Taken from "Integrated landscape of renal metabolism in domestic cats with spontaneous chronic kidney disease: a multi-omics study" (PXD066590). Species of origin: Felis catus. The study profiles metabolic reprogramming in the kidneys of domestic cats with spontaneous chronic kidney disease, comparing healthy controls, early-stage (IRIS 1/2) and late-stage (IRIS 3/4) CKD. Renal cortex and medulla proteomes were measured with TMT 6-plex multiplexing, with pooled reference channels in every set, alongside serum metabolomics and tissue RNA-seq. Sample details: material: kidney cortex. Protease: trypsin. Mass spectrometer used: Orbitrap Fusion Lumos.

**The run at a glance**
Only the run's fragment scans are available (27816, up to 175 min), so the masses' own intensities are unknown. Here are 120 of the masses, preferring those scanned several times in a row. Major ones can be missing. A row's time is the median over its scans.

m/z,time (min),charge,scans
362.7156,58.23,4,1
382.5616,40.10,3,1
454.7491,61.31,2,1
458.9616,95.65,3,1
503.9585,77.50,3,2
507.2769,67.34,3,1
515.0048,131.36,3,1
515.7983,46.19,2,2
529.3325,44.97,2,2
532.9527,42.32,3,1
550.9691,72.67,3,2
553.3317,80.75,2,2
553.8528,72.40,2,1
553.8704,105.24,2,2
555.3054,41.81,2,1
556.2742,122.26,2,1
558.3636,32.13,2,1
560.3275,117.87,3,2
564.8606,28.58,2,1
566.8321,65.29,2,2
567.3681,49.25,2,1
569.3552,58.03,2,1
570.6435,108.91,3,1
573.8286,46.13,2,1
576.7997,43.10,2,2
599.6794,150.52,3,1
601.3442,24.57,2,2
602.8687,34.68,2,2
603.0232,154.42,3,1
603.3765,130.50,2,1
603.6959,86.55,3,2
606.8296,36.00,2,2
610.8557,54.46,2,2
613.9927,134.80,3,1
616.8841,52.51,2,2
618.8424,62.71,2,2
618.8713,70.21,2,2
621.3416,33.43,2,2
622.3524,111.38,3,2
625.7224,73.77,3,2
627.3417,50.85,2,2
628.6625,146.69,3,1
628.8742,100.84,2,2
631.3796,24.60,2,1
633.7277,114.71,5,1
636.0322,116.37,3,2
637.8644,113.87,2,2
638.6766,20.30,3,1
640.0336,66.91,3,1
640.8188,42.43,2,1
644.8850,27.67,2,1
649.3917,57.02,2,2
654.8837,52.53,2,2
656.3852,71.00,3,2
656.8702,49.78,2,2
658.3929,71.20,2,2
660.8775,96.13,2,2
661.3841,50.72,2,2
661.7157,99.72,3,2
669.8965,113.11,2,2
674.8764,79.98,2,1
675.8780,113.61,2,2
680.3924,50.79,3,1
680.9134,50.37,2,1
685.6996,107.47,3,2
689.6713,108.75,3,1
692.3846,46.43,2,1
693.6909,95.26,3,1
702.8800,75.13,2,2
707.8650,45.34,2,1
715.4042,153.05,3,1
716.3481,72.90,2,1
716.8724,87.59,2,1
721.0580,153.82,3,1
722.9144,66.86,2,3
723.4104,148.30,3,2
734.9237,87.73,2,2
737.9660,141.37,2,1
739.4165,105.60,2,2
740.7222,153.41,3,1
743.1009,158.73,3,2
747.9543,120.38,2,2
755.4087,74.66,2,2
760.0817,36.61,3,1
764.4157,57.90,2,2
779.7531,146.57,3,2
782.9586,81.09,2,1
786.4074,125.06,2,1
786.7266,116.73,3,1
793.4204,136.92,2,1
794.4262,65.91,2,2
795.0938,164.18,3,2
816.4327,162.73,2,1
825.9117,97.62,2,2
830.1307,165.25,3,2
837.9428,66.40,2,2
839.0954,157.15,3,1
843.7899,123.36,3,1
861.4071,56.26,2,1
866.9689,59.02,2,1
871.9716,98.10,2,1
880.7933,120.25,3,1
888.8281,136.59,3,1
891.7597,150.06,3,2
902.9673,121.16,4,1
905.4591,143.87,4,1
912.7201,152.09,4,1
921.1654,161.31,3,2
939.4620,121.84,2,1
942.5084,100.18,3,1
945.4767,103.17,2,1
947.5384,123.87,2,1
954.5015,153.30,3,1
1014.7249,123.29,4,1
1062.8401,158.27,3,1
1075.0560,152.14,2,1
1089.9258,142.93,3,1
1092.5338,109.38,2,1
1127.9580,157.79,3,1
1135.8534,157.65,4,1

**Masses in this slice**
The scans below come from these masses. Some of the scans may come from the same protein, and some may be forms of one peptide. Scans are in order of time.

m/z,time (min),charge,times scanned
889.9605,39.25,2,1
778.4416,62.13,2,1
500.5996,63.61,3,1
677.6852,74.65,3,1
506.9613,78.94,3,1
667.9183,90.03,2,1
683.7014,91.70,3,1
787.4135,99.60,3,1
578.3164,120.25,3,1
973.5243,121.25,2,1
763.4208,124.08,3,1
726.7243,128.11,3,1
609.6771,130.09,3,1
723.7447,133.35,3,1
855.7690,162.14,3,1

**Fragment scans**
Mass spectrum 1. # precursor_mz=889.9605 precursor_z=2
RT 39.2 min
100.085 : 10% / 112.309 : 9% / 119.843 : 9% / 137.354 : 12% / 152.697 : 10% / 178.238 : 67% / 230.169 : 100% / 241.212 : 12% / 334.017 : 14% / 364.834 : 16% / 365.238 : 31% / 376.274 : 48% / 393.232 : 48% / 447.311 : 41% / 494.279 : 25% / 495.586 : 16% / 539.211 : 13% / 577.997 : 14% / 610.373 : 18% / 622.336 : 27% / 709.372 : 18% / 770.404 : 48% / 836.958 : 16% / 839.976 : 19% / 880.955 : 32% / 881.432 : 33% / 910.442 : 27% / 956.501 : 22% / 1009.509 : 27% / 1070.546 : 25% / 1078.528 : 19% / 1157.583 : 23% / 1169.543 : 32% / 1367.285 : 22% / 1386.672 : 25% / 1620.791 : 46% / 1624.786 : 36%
Proposed sequence: [+229.1629]-YTQSNSVC[+57.0215]YAK[+229.1629] [99%]
From: Bifunctional purine biosynthesis protein ATIC (ATIC, A0ABI7ZRX7)
Annotation: {"whole tag": 230.169, "a1": 365.238, "y1": 376.274, "b1": 393.232, "y2": 447.311, "b2": 494.279, "y3": 610.373, "b3": 622.336, "b4": 709.372, "y4": 770.404, "precursor-H2O^2": 880.955, "b6": 910.442, "y6": 956.501, "b7": 1009.509, "y7": 1070.546, "y8": 1157.583, "b8": 1169.543, "y10": 1386.672}

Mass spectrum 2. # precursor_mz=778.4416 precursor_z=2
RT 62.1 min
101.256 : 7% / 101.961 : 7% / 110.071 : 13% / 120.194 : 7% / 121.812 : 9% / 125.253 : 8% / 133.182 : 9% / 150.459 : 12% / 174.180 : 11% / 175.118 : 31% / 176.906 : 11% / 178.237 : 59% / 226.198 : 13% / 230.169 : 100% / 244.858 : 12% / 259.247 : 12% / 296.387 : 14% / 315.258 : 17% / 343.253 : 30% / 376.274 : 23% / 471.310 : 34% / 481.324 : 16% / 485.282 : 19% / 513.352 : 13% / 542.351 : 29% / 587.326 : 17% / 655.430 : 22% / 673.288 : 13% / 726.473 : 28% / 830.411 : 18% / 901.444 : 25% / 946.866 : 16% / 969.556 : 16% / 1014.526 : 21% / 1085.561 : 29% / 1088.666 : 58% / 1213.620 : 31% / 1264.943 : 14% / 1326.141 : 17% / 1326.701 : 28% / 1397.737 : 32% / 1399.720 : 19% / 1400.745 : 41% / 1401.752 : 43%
Proposed sequence: [+229.1629]-LQALANEQAAAAR [99%]
From: Ribosome receptor lysine/proline rich domain-containing protein (KTN1, A0ABI7YLP5)
Annotation: {"y1": 175.118, "whole tag": 230.169, "a1": 315.258, "b1": 343.253, "b2": 471.310, "b3": 542.351, "y6": 587.326, "b4": 655.430, "b5": 726.473, "y8": 830.411, "y9": 901.444, "b7": 969.556, "y10": 1014.526, "y11": 1085.561, "y12": 1213.620}

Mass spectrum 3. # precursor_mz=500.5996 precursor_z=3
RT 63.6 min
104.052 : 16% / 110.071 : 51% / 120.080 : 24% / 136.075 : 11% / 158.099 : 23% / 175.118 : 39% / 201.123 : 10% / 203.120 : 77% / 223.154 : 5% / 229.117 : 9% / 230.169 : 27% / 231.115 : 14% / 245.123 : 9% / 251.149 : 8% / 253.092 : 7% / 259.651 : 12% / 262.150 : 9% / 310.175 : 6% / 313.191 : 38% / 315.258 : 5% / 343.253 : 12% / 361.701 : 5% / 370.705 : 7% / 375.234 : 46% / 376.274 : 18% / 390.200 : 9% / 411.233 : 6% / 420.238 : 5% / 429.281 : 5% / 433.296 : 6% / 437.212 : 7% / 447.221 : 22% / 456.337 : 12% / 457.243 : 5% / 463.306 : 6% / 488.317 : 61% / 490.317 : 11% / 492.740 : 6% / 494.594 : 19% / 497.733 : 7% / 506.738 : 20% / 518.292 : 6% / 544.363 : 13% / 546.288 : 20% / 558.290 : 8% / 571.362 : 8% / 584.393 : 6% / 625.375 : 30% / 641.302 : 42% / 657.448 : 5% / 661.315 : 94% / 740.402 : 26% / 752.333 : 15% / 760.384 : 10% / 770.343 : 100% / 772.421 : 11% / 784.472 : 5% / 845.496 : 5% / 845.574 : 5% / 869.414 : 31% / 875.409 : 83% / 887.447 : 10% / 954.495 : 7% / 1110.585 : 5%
Proposed sequence: [+229.1629]-C[+57.0215]GVDVDHLISR [99%]
From: Solute carrier family 26 member 6 (A0ABI8ACV7)
Annotation: {"immonium H": 110.071, "y1": 175.118, "internal IS": 201.123, "internal HL-CO": 223.154, "whole tag": 230.169, "y2-NH3": 245.123, "internal HL": 251.149, "internal DH": 253.092, "y2": 262.150, "y5^2": 313.191, "y6-H2O^2": 361.701, "y6^2": 370.705, "y3": 375.234, "b1": 390.200, "y7-H2O^2": 411.233, "y7^2": 420.238, "b2": 447.221, "y4": 488.317, "precursor-H2O^3": 494.594, "b7-H2O^2": 497.733, "b7^2": 506.738, "a3": 518.292, "b3": 546.288, "y5": 625.375, "b4": 661.315, "y6": 740.402, "b5": 760.384, "b6": 875.409, "y8": 954.495, "y10": 1110.585}

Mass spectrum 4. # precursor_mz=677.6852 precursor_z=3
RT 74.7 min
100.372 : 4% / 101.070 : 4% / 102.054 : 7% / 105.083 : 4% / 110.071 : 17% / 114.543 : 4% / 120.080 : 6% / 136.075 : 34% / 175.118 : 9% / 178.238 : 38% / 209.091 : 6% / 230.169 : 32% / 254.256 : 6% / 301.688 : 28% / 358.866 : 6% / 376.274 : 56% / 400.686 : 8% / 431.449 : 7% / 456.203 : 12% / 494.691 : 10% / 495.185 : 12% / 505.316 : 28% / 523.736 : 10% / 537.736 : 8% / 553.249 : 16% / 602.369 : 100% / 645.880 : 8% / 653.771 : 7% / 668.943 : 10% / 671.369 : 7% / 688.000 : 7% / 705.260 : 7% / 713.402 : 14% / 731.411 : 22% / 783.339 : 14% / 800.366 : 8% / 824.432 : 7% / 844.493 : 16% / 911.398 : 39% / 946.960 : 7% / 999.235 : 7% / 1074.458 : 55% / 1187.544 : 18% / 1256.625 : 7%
Proposed sequence: TGWHATEQYIIEPEK[+229.1629] [99%]
From: Dimethylglycine dehydrogenase (DMGDH, A0ABI7YBQ1)
Annotation: {"immonium Q": 101.070, "immonium E": 102.054, "immonium H": 110.071, "immonium Y": 136.075, "whole tag": 230.169, "y3^2": 301.688, "y1": 376.274, "b8^2": 456.203, "y2": 505.316, "b9^2": 537.736, "b5": 553.249, "y3": 602.369, "y4-H2O": 713.402, "y4": 731.411, "b7": 783.339, "y5": 844.493, "b8": 911.398, "b9": 1074.458, "b10": 1187.544}

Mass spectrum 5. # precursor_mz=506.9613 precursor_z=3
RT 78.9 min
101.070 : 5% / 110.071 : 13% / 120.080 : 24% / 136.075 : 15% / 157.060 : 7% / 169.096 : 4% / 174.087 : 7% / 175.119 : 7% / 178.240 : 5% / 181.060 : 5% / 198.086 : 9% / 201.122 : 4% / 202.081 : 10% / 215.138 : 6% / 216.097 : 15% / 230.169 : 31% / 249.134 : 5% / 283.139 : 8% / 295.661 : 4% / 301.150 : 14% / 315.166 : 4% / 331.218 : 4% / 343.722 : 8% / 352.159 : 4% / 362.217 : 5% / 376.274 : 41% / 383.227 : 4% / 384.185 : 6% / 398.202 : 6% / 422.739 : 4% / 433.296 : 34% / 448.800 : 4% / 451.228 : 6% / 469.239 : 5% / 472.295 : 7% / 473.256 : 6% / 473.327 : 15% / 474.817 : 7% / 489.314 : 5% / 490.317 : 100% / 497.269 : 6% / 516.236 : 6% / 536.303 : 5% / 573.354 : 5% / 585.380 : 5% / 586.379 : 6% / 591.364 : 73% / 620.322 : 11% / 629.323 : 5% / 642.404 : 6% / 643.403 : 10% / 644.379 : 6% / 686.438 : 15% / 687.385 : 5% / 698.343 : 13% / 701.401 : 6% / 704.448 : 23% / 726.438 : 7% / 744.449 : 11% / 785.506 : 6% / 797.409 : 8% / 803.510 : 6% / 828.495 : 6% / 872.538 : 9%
Proposed sequence: NSVSQISVLTGGK[+229.1629] [99%]
From: Actin-related protein 2/3 complex subunit (ARPC1B, A0ABI7WC40)
Annotation: {"immonium Q": 101.070, "a2": 174.087, "internal SQ-H2O": 198.086, "internal IS": 201.122, "b2": 202.081, "internal LT": 215.138, "internal SQ": 216.097, "whole tag": 230.169, "b3-H2O": 283.139, "b3": 301.150, "internal VSQ": 315.166, "y5-H2O^2": 343.722, "y1": 376.274, "y2": 433.296, "y3": 490.317, "b5": 516.236, "y4-H2O": 573.354, "y4": 591.364, "b6": 629.323, "y5-H2O": 686.438, "b7-H2O": 698.343, "y5": 704.448, "y6-H2O": 785.506, "b8-H2O": 797.409, "y6": 803.510, "y7-H2O": 872.538}

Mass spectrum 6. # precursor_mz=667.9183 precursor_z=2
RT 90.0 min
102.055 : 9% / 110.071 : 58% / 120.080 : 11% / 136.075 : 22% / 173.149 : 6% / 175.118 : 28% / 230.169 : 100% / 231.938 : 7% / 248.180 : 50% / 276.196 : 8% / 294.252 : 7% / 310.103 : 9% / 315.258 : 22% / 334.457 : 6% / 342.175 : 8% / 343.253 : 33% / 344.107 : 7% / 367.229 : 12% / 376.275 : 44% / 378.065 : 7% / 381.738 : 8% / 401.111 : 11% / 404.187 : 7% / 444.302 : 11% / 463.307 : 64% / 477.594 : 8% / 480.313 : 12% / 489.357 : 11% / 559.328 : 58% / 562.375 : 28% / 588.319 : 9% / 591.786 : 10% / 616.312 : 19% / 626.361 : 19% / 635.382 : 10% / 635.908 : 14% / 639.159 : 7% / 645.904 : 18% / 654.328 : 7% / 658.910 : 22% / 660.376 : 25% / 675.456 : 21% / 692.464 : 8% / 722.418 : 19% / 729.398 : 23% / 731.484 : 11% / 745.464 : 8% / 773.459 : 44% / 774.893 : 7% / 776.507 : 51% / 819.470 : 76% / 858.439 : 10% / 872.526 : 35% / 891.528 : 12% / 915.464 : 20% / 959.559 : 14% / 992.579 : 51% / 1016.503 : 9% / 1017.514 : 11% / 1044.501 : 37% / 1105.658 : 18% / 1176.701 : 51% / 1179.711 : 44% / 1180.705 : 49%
Proposed sequence: [+229.1629]-LTDTLVSK[+229.1629] [99%]
From: Ribosome receptor lysine/proline rich domain-containing protein (KTN1, A0ABI7YLP5)
Annotation: {"whole tag": 230.169, "a1": 315.258, "b1": 343.253, "y1": 376.275, "b2": 444.302, "y2": 463.307, "b3": 559.328, "y3": 562.375, "precursor-H2O^2": 658.910, "b4": 660.376, "y4": 675.456, "a5": 745.464, "b5": 773.459, "y5": 776.507, "b6": 872.526, "y6": 891.528, "b7": 959.559, "y7": 992.579}

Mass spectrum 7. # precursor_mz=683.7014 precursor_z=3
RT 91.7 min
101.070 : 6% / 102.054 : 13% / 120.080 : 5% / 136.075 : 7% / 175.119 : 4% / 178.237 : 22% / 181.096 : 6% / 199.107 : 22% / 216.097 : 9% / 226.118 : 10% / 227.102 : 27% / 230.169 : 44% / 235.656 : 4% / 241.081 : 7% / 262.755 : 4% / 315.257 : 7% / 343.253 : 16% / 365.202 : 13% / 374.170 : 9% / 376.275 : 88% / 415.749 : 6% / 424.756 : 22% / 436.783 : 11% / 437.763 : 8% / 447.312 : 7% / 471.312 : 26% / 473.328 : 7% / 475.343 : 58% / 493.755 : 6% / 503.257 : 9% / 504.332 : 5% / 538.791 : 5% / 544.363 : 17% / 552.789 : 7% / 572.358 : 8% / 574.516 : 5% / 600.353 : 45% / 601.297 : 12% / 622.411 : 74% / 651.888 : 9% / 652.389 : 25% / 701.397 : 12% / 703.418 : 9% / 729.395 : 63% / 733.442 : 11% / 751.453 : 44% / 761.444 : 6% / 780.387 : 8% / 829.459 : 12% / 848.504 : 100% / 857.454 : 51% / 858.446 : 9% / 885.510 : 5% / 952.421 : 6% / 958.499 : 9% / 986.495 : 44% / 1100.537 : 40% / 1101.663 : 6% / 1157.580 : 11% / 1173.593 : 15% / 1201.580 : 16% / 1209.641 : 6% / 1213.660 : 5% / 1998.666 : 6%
Proposed sequence: [+229.1629]-LQEEQENTPEFVK[+229.1629] [99%]
From: Family with sequence similarity 107 member B (FAM107B, A0ABI7XW50)
Annotation: {"immonium Q": 101.070, "immonium E": 102.054, "immonium F": 120.080, "internal TP-H2O": 181.096, "internal TP": 199.107, "internal NT": 216.097, "internal PE": 227.102, "whole tag": 230.169, "a1": 315.257, "b1": 343.253, "internal PEF": 374.170, "y1": 376.275, "y5-H2O^2": 415.749, "y5^2": 424.756, "b2": 471.312, "y2": 475.343, "a3": 572.358, "b3": 600.353, "y3": 622.411, "a4": 701.397, "b4": 729.395, "y4-H2O": 733.442, "y4": 751.453, "a5": 829.459, "y5": 848.504, "b5": 857.454, "a6": 958.499, "b6": 986.495, "b7": 1100.537, "a8": 1173.593, "b8": 1201.580}

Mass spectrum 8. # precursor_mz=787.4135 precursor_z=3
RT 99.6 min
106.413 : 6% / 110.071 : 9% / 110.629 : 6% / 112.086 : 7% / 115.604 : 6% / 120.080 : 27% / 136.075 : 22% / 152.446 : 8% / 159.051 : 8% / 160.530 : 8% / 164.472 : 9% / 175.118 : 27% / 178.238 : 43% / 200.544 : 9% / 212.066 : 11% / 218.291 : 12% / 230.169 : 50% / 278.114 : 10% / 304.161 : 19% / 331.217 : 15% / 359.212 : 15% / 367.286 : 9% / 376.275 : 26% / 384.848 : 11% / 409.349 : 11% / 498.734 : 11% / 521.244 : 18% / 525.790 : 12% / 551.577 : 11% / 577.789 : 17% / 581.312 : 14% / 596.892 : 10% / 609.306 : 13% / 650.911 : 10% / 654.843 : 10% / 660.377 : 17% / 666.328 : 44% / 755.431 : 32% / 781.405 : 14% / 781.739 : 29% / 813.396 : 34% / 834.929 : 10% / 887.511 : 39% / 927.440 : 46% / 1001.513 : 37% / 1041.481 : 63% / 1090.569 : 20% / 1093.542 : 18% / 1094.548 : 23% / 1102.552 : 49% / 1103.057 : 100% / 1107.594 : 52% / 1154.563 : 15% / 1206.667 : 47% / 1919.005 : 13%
Proposed sequence: [+229.1629]-ESYGFNNIVGYPK[+229.1629]EER [99%]
From: Dimethylglycine dehydrogenase (DMGDH, A0ABI7YBQ1)
Annotation: {"immonium R-NH3": 112.086, "immonium F": 120.080, "immonium Y": 136.075, "y1": 175.118, "whole tag": 230.169, "y2": 304.161, "a1": 331.217, "b1": 359.212, "y6^2": 525.790, "a3": 581.312, "b3": 609.306, "y9^2": 660.377, "b4": 666.328, "precursor-H2O^3": 781.405, "precursor-NH3^3": 781.739, "b5": 813.396, "y5": 887.511, "b6": 927.440, "y15^2": 1001.513, "b7": 1041.481, "y7-NH3": 1090.569, "y7": 1107.594, "b8": 1154.563, "y8": 1206.667}

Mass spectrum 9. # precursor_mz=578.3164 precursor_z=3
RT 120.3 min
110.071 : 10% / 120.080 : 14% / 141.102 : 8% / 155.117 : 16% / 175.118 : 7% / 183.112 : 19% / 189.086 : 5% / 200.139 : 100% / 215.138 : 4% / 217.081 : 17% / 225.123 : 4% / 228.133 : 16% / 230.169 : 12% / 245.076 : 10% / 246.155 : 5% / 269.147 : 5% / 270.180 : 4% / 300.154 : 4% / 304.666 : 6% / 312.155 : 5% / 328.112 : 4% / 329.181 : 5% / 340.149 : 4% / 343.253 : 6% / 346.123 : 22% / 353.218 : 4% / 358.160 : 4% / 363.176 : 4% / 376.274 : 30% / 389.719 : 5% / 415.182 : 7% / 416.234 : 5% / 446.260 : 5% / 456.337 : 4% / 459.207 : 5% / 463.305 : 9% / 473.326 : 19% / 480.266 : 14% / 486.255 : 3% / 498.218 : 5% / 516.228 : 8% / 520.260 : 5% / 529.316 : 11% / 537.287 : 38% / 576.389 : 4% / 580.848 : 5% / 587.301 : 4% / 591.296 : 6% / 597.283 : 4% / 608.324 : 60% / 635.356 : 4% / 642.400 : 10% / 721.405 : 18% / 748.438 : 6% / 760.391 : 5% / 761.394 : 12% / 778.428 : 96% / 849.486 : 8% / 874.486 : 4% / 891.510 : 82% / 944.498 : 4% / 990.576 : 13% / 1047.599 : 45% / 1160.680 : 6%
Proposed sequence: NITDELGVLGIAGPHAR [99%]
From: Dimethylglycine dehydrogenase (DMGDH, A0ABI7YBQ1)
Annotation: {"immonium H": 110.071, "y1": 175.118, "internal TD-CO": 189.086, "a2": 200.139, "internal IT": 215.138, "internal TD": 217.081, "b2": 228.133, "internal DE": 245.076, "y2": 246.155, "y5^2": 269.147, "internal LGV": 270.180, "internal ELG": 300.154, "y6^2": 304.666, "b3-NH3": 312.155, "internal TDE-H2O": 328.112, "b3": 329.181, "internal DEL-H2O": 340.149, "internal TDE": 346.123, "internal DEL": 358.160, "internal AGPH": 363.176, "y8^2": 389.719, "internal DELG": 415.182, "y9^2": 446.260, "internal ITDE": 459.207, "y4": 480.266, "y5-NH3": 520.260, "y5": 537.287, "y12^2": 580.848, "y6-NH3": 591.296, "y6": 608.324, "y7": 721.405, "y8": 778.428, "y9-NH3": 874.486, "y9": 891.510, "y10": 990.576, "y11": 1047.599, "y12": 1160.680}

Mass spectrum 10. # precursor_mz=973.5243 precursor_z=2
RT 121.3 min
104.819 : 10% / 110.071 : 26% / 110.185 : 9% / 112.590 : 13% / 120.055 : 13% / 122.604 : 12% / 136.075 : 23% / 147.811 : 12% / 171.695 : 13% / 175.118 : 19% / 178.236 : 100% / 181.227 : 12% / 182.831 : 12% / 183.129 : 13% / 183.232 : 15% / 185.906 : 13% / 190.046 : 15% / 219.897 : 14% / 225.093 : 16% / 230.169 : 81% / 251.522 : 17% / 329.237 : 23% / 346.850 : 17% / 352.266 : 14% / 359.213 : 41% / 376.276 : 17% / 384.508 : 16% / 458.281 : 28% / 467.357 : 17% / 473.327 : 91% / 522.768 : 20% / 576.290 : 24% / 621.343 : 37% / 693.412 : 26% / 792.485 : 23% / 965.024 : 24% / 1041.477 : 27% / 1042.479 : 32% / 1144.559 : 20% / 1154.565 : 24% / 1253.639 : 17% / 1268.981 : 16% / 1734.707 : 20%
Compared with scan 8, this peptide measures about 414.18 Da lighter. Shared peaks include scan 8's b1, b7 and b8. Shifted by that mass: scan 8's y5 to 473.327 (y2 here), y7 to 693.412 (y4 here), y8 to 792.485 (y5 here).
Proposed sequence: [+229.1629]-ESYGFNNIVGYPK[+229.1629] [99%]
From: Dimethylglycine dehydrogenase (DMGDH, A0ABI7YBQ1)
Annotation: {"immonium Y": 136.075, "whole tag": 230.169, "b1": 359.213, "y1": 376.276, "y2": 473.327, "y4": 693.412, "y5": 792.485, "precursor-NH3^2": 965.024, "b7": 1041.477, "b7 isotope": 1042.479, "b8": 1154.565, "b9": 1253.639}

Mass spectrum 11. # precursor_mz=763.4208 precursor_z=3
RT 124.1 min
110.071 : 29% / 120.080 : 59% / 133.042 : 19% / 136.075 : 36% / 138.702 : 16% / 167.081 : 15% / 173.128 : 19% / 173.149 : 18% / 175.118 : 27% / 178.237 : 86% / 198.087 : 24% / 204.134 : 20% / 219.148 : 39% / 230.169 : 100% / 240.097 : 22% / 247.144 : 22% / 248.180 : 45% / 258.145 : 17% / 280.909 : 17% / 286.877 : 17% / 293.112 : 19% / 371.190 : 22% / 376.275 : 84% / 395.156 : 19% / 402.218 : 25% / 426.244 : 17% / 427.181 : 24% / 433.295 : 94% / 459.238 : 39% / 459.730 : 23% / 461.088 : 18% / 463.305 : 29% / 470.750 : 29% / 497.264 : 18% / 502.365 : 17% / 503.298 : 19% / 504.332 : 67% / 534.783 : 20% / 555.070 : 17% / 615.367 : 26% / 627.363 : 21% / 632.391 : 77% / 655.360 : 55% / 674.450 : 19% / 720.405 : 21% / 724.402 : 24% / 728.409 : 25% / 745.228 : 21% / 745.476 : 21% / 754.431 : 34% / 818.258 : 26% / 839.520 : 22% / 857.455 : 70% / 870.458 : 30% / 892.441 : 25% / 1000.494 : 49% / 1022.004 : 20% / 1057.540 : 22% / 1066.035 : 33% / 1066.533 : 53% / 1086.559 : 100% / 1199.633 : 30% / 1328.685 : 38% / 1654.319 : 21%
Proposed sequence: [+229.1629]-LQQEETQLEQSIQAGK[+229.1629] [99%]
From: Epidermal growth factor receptor pathway substrate 15 like 1 (EPS15L1, A0ABI8APC0)
Annotation: {"whole tag": 230.169, "internal QLE": 371.190, "y1": 376.275, "y2": 433.295, "y3": 504.332, "y4-NH3": 615.367, "y4": 632.391, "b4": 728.409, "y5": 745.476, "b5": 857.455, "b7": 1086.559, "b8": 1199.633, "b9": 1328.685}

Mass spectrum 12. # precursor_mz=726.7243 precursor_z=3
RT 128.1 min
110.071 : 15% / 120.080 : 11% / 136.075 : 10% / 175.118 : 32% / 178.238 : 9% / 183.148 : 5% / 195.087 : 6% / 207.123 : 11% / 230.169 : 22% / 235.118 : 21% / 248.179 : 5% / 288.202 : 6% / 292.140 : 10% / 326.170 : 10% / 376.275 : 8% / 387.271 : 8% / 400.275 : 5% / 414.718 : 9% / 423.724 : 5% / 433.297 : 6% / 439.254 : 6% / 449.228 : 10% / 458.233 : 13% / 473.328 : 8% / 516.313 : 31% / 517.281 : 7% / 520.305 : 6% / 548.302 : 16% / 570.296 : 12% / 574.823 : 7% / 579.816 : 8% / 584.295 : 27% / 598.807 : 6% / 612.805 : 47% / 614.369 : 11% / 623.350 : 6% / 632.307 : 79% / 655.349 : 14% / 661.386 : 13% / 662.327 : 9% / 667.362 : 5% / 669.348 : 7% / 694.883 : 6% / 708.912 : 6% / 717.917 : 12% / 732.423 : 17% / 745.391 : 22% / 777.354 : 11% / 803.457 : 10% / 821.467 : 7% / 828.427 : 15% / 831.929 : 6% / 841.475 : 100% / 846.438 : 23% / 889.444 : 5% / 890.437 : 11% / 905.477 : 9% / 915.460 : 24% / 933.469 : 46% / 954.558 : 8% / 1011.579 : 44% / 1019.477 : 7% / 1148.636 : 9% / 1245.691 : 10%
Proposed sequence: [+229.1629]-GTEDITSPHGIPLDLLDR [99%]
From: RuvB-like helicase (RUVBL1, A0ABI7WRT9)
Annotation: {"immonium H": 110.071, "y1": 175.118, "internal HG": 195.087, "internal PH-CO": 207.123, "whole tag": 230.169, "internal PH": 235.118, "internal PHG": 292.140, "internal PLD": 326.170, "internal IPLD": 439.254, "y4": 516.313, "b3": 517.281, "y10^2": 574.823, "b9^2": 584.295, "b10^2": 612.805, "y11^2": 623.350, "b4": 632.307, "internal PLDLLD": 667.362, "b11^2": 669.348, "b5": 745.391, "b6-H2O": 828.427, "b14^2": 831.929, "y7": 841.475, "b6": 846.438, "a7": 905.477, "b7-H2O": 915.460, "b7": 933.469, "y8": 954.558, "y9": 1011.579, "y10": 1148.636, "y11": 1245.691}

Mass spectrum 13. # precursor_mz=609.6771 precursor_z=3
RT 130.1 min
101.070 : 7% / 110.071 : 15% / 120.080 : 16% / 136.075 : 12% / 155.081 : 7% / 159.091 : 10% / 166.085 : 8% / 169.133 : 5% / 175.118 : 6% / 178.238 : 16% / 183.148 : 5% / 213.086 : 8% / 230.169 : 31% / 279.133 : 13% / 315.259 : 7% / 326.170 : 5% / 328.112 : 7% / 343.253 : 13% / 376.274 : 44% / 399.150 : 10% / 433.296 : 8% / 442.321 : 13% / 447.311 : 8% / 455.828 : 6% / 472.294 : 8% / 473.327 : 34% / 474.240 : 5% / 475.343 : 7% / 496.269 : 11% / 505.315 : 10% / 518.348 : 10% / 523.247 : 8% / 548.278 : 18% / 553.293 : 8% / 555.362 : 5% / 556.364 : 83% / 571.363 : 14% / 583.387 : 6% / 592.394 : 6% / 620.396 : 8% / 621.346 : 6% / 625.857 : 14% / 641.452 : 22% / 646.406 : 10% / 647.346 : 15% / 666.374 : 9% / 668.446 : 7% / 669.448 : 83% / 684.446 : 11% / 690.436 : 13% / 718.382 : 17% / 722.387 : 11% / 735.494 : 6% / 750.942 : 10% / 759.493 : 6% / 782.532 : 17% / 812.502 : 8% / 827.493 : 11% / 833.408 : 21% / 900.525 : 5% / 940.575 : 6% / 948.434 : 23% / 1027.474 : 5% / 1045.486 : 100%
Proposed sequence: [+229.1629]-IVNLLPDDAVNSATR [99%]
From: Serpin B10 (SERPINB10, A0ABI7X796)
Annotation: {"y1": 175.118, "internal PD": 213.086, "whole tag": 230.169, "a1": 315.259, "internal LPD": 326.170, "internal PDD": 328.112, "b1": 343.253, "internal PDDA": 399.150, "b2": 442.321, "y10^2": 523.247, "y5": 548.278, "b3": 556.364, "a4": 641.452, "y6": 647.346, "b4": 669.448, "y7": 718.382, "b5": 782.532, "y8": 833.408, "y9": 948.434, "y10-H2O": 1027.474, "y10": 1045.486}

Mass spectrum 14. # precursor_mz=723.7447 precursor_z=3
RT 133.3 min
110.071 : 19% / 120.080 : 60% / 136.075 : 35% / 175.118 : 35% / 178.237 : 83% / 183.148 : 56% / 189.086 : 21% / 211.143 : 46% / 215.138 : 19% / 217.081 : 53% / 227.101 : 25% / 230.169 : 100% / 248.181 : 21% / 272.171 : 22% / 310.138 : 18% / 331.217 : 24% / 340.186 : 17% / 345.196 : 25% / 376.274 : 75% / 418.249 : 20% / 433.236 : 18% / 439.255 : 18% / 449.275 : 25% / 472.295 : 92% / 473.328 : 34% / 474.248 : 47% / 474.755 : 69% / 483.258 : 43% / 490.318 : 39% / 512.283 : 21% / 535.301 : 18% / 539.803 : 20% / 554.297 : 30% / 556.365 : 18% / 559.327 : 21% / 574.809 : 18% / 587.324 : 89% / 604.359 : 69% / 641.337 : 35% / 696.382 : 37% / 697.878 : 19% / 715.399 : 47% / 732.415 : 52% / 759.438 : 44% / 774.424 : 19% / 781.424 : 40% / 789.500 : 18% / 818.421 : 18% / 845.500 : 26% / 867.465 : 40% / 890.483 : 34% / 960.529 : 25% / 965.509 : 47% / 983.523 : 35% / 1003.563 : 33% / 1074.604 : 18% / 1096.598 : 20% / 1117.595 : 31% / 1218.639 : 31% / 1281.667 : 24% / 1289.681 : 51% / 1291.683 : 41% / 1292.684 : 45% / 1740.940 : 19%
Proposed sequence: [+229.1629]-ELPPDTTLLDLQNNK[+229.1629] [99%]
From: Decorin (DCN, A0ABI7XAI6)
Annotation: {"whole tag": 230.169, "internal PPD": 310.138, "a1": 331.217, "y1": 376.274, "b2": 472.295, "y2": 490.318, "y3-NH3": 587.324, "y3": 604.359, "y4-NH3": 715.399, "y4": 732.415, "b5": 781.424, "y5": 845.500, "y6": 960.529, "b7-H2O": 965.509, "b7": 983.523, "b8": 1096.598}

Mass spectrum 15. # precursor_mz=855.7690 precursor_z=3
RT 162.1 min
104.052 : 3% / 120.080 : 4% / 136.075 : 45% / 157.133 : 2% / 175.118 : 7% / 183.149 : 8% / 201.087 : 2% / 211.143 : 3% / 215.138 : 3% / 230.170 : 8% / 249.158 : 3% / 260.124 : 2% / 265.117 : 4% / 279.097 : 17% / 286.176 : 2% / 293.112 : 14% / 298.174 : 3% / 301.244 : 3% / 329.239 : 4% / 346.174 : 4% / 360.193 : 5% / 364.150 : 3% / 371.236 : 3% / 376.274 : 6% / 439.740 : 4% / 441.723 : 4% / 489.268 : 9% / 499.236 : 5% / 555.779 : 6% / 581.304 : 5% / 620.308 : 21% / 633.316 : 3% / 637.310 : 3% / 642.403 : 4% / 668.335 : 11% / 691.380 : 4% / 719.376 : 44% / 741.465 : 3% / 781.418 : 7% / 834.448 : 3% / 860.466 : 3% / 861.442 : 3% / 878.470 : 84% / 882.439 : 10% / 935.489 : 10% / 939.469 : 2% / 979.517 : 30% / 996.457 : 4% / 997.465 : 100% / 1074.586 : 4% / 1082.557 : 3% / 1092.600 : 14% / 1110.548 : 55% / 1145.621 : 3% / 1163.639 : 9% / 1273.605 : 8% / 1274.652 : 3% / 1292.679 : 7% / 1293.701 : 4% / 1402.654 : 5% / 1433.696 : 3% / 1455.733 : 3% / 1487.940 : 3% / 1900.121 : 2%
Proposed sequence: [+229.1629]-VC[+57.0215]MVYDLYEALTPISTAYAR [99%]
From: Bifunctional purine biosynthesis protein ATIC (ATIC, A0ABI7ZRX7)
Annotation: {"immonium M": 104.052, "immonium Y": 136.075, "y1": 175.118, "internal PI-CO": 183.149, "internal EA": 201.087, "internal PI": 211.143, "internal LT": 215.138, "whole tag": 230.170, "internal STA": 260.124, "internal YE-CO": 265.117, "internal YD": 279.097, "internal ALT": 286.176, "internal YE": 293.112, "internal PIS": 298.174, "a1": 301.244, "b1": 329.239, "internal YEA": 364.150, "y8^2": 439.740, "b2": 489.268, "y5": 581.304, "b3": 620.308, "y6": 668.335, "a4": 691.380, "b4": 719.376, "y7": 781.418, "y8-H2O": 860.466, "y8-NH3": 861.442, "y8": 878.470, "b5": 882.439, "y9": 979.517, "b6": 997.465, "y10-H2O": 1074.586, "a7": 1082.557, "y10": 1092.600, "b7": 1110.548, "y11-H2O": 1145.621, "y11": 1163.639, "b8": 1273.605, "y12": 1292.679, "b9": 1402.654, "y13": 1455.733}

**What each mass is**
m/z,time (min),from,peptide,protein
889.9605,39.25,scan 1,[+229.1629]-YTQSNSVC[+57.0215]YAK[+229.1629],ATIC
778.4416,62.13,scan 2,[+229.1629]-LQALANEQAAAAR,KTN1
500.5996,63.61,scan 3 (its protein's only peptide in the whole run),[+229.1629]-C[+57.0215]GVDVDHLISR,Solute carrier family 26 member 6 (A0ABI8ACV7) (rests on one peptide)
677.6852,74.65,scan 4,TGWHATEQYIIEPEK[+229.1629],DMGDH
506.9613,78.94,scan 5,NSVSQISVLTGGK[+229.1629],ARPC1B
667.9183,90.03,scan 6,[+229.1629]-LTDTLVSK[+229.1629],KTN1
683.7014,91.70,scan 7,[+229.1629]-LQEEQENTPEFVK[+229.1629],FAM107B
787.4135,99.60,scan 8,[+229.1629]-ESYGFNNIVGYPK[+229.1629]EER,DMGDH
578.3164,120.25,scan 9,NITDELGVLGIAGPHAR,DMGDH
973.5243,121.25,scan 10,[+229.1629]-ESYGFNNIVGYPK[+229.1629],DMGDH
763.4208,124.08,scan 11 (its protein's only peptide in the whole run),[+229.1629]-LQQEETQLEQSIQAGK[+229.1629],EPS15L1 (rests on one peptide)
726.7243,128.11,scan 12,[+229.1629]-GTEDITSPHGIPLDLLDR,RUVBL1
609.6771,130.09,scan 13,[+229.1629]-IVNLLPDDAVNSATR,SERPINB10
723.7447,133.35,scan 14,[+229.1629]-ELPPDTTLLDLQNNK[+229.1629],DCN
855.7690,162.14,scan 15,[+229.1629]-VC[+57.0215]MVYDLYEALTPISTAYAR,ATIC

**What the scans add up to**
- Scans 1 and 15: 2 peptides of Bifunctional purine biosynthesis protein ATIC (ATIC, A0ABI7ZRX7). These scans cover residues 286-305 and 427-437 of its 592 residues.
- Scans 2 and 6: 2 peptides of Ribosome receptor lysine/proline rich domain-containing protein (KTN1, A0ABI7YLP5). These scans cover residues 536-543 and 654-666 of its 1330 residues.
- Scans 4, 8, 9 and 10: 4 peptides of Dimethylglycine dehydrogenase (DMGDH, A0ABI7YBQ1). These scans cover residues 152-166, 445-460 and 620-636 of its 864 residues.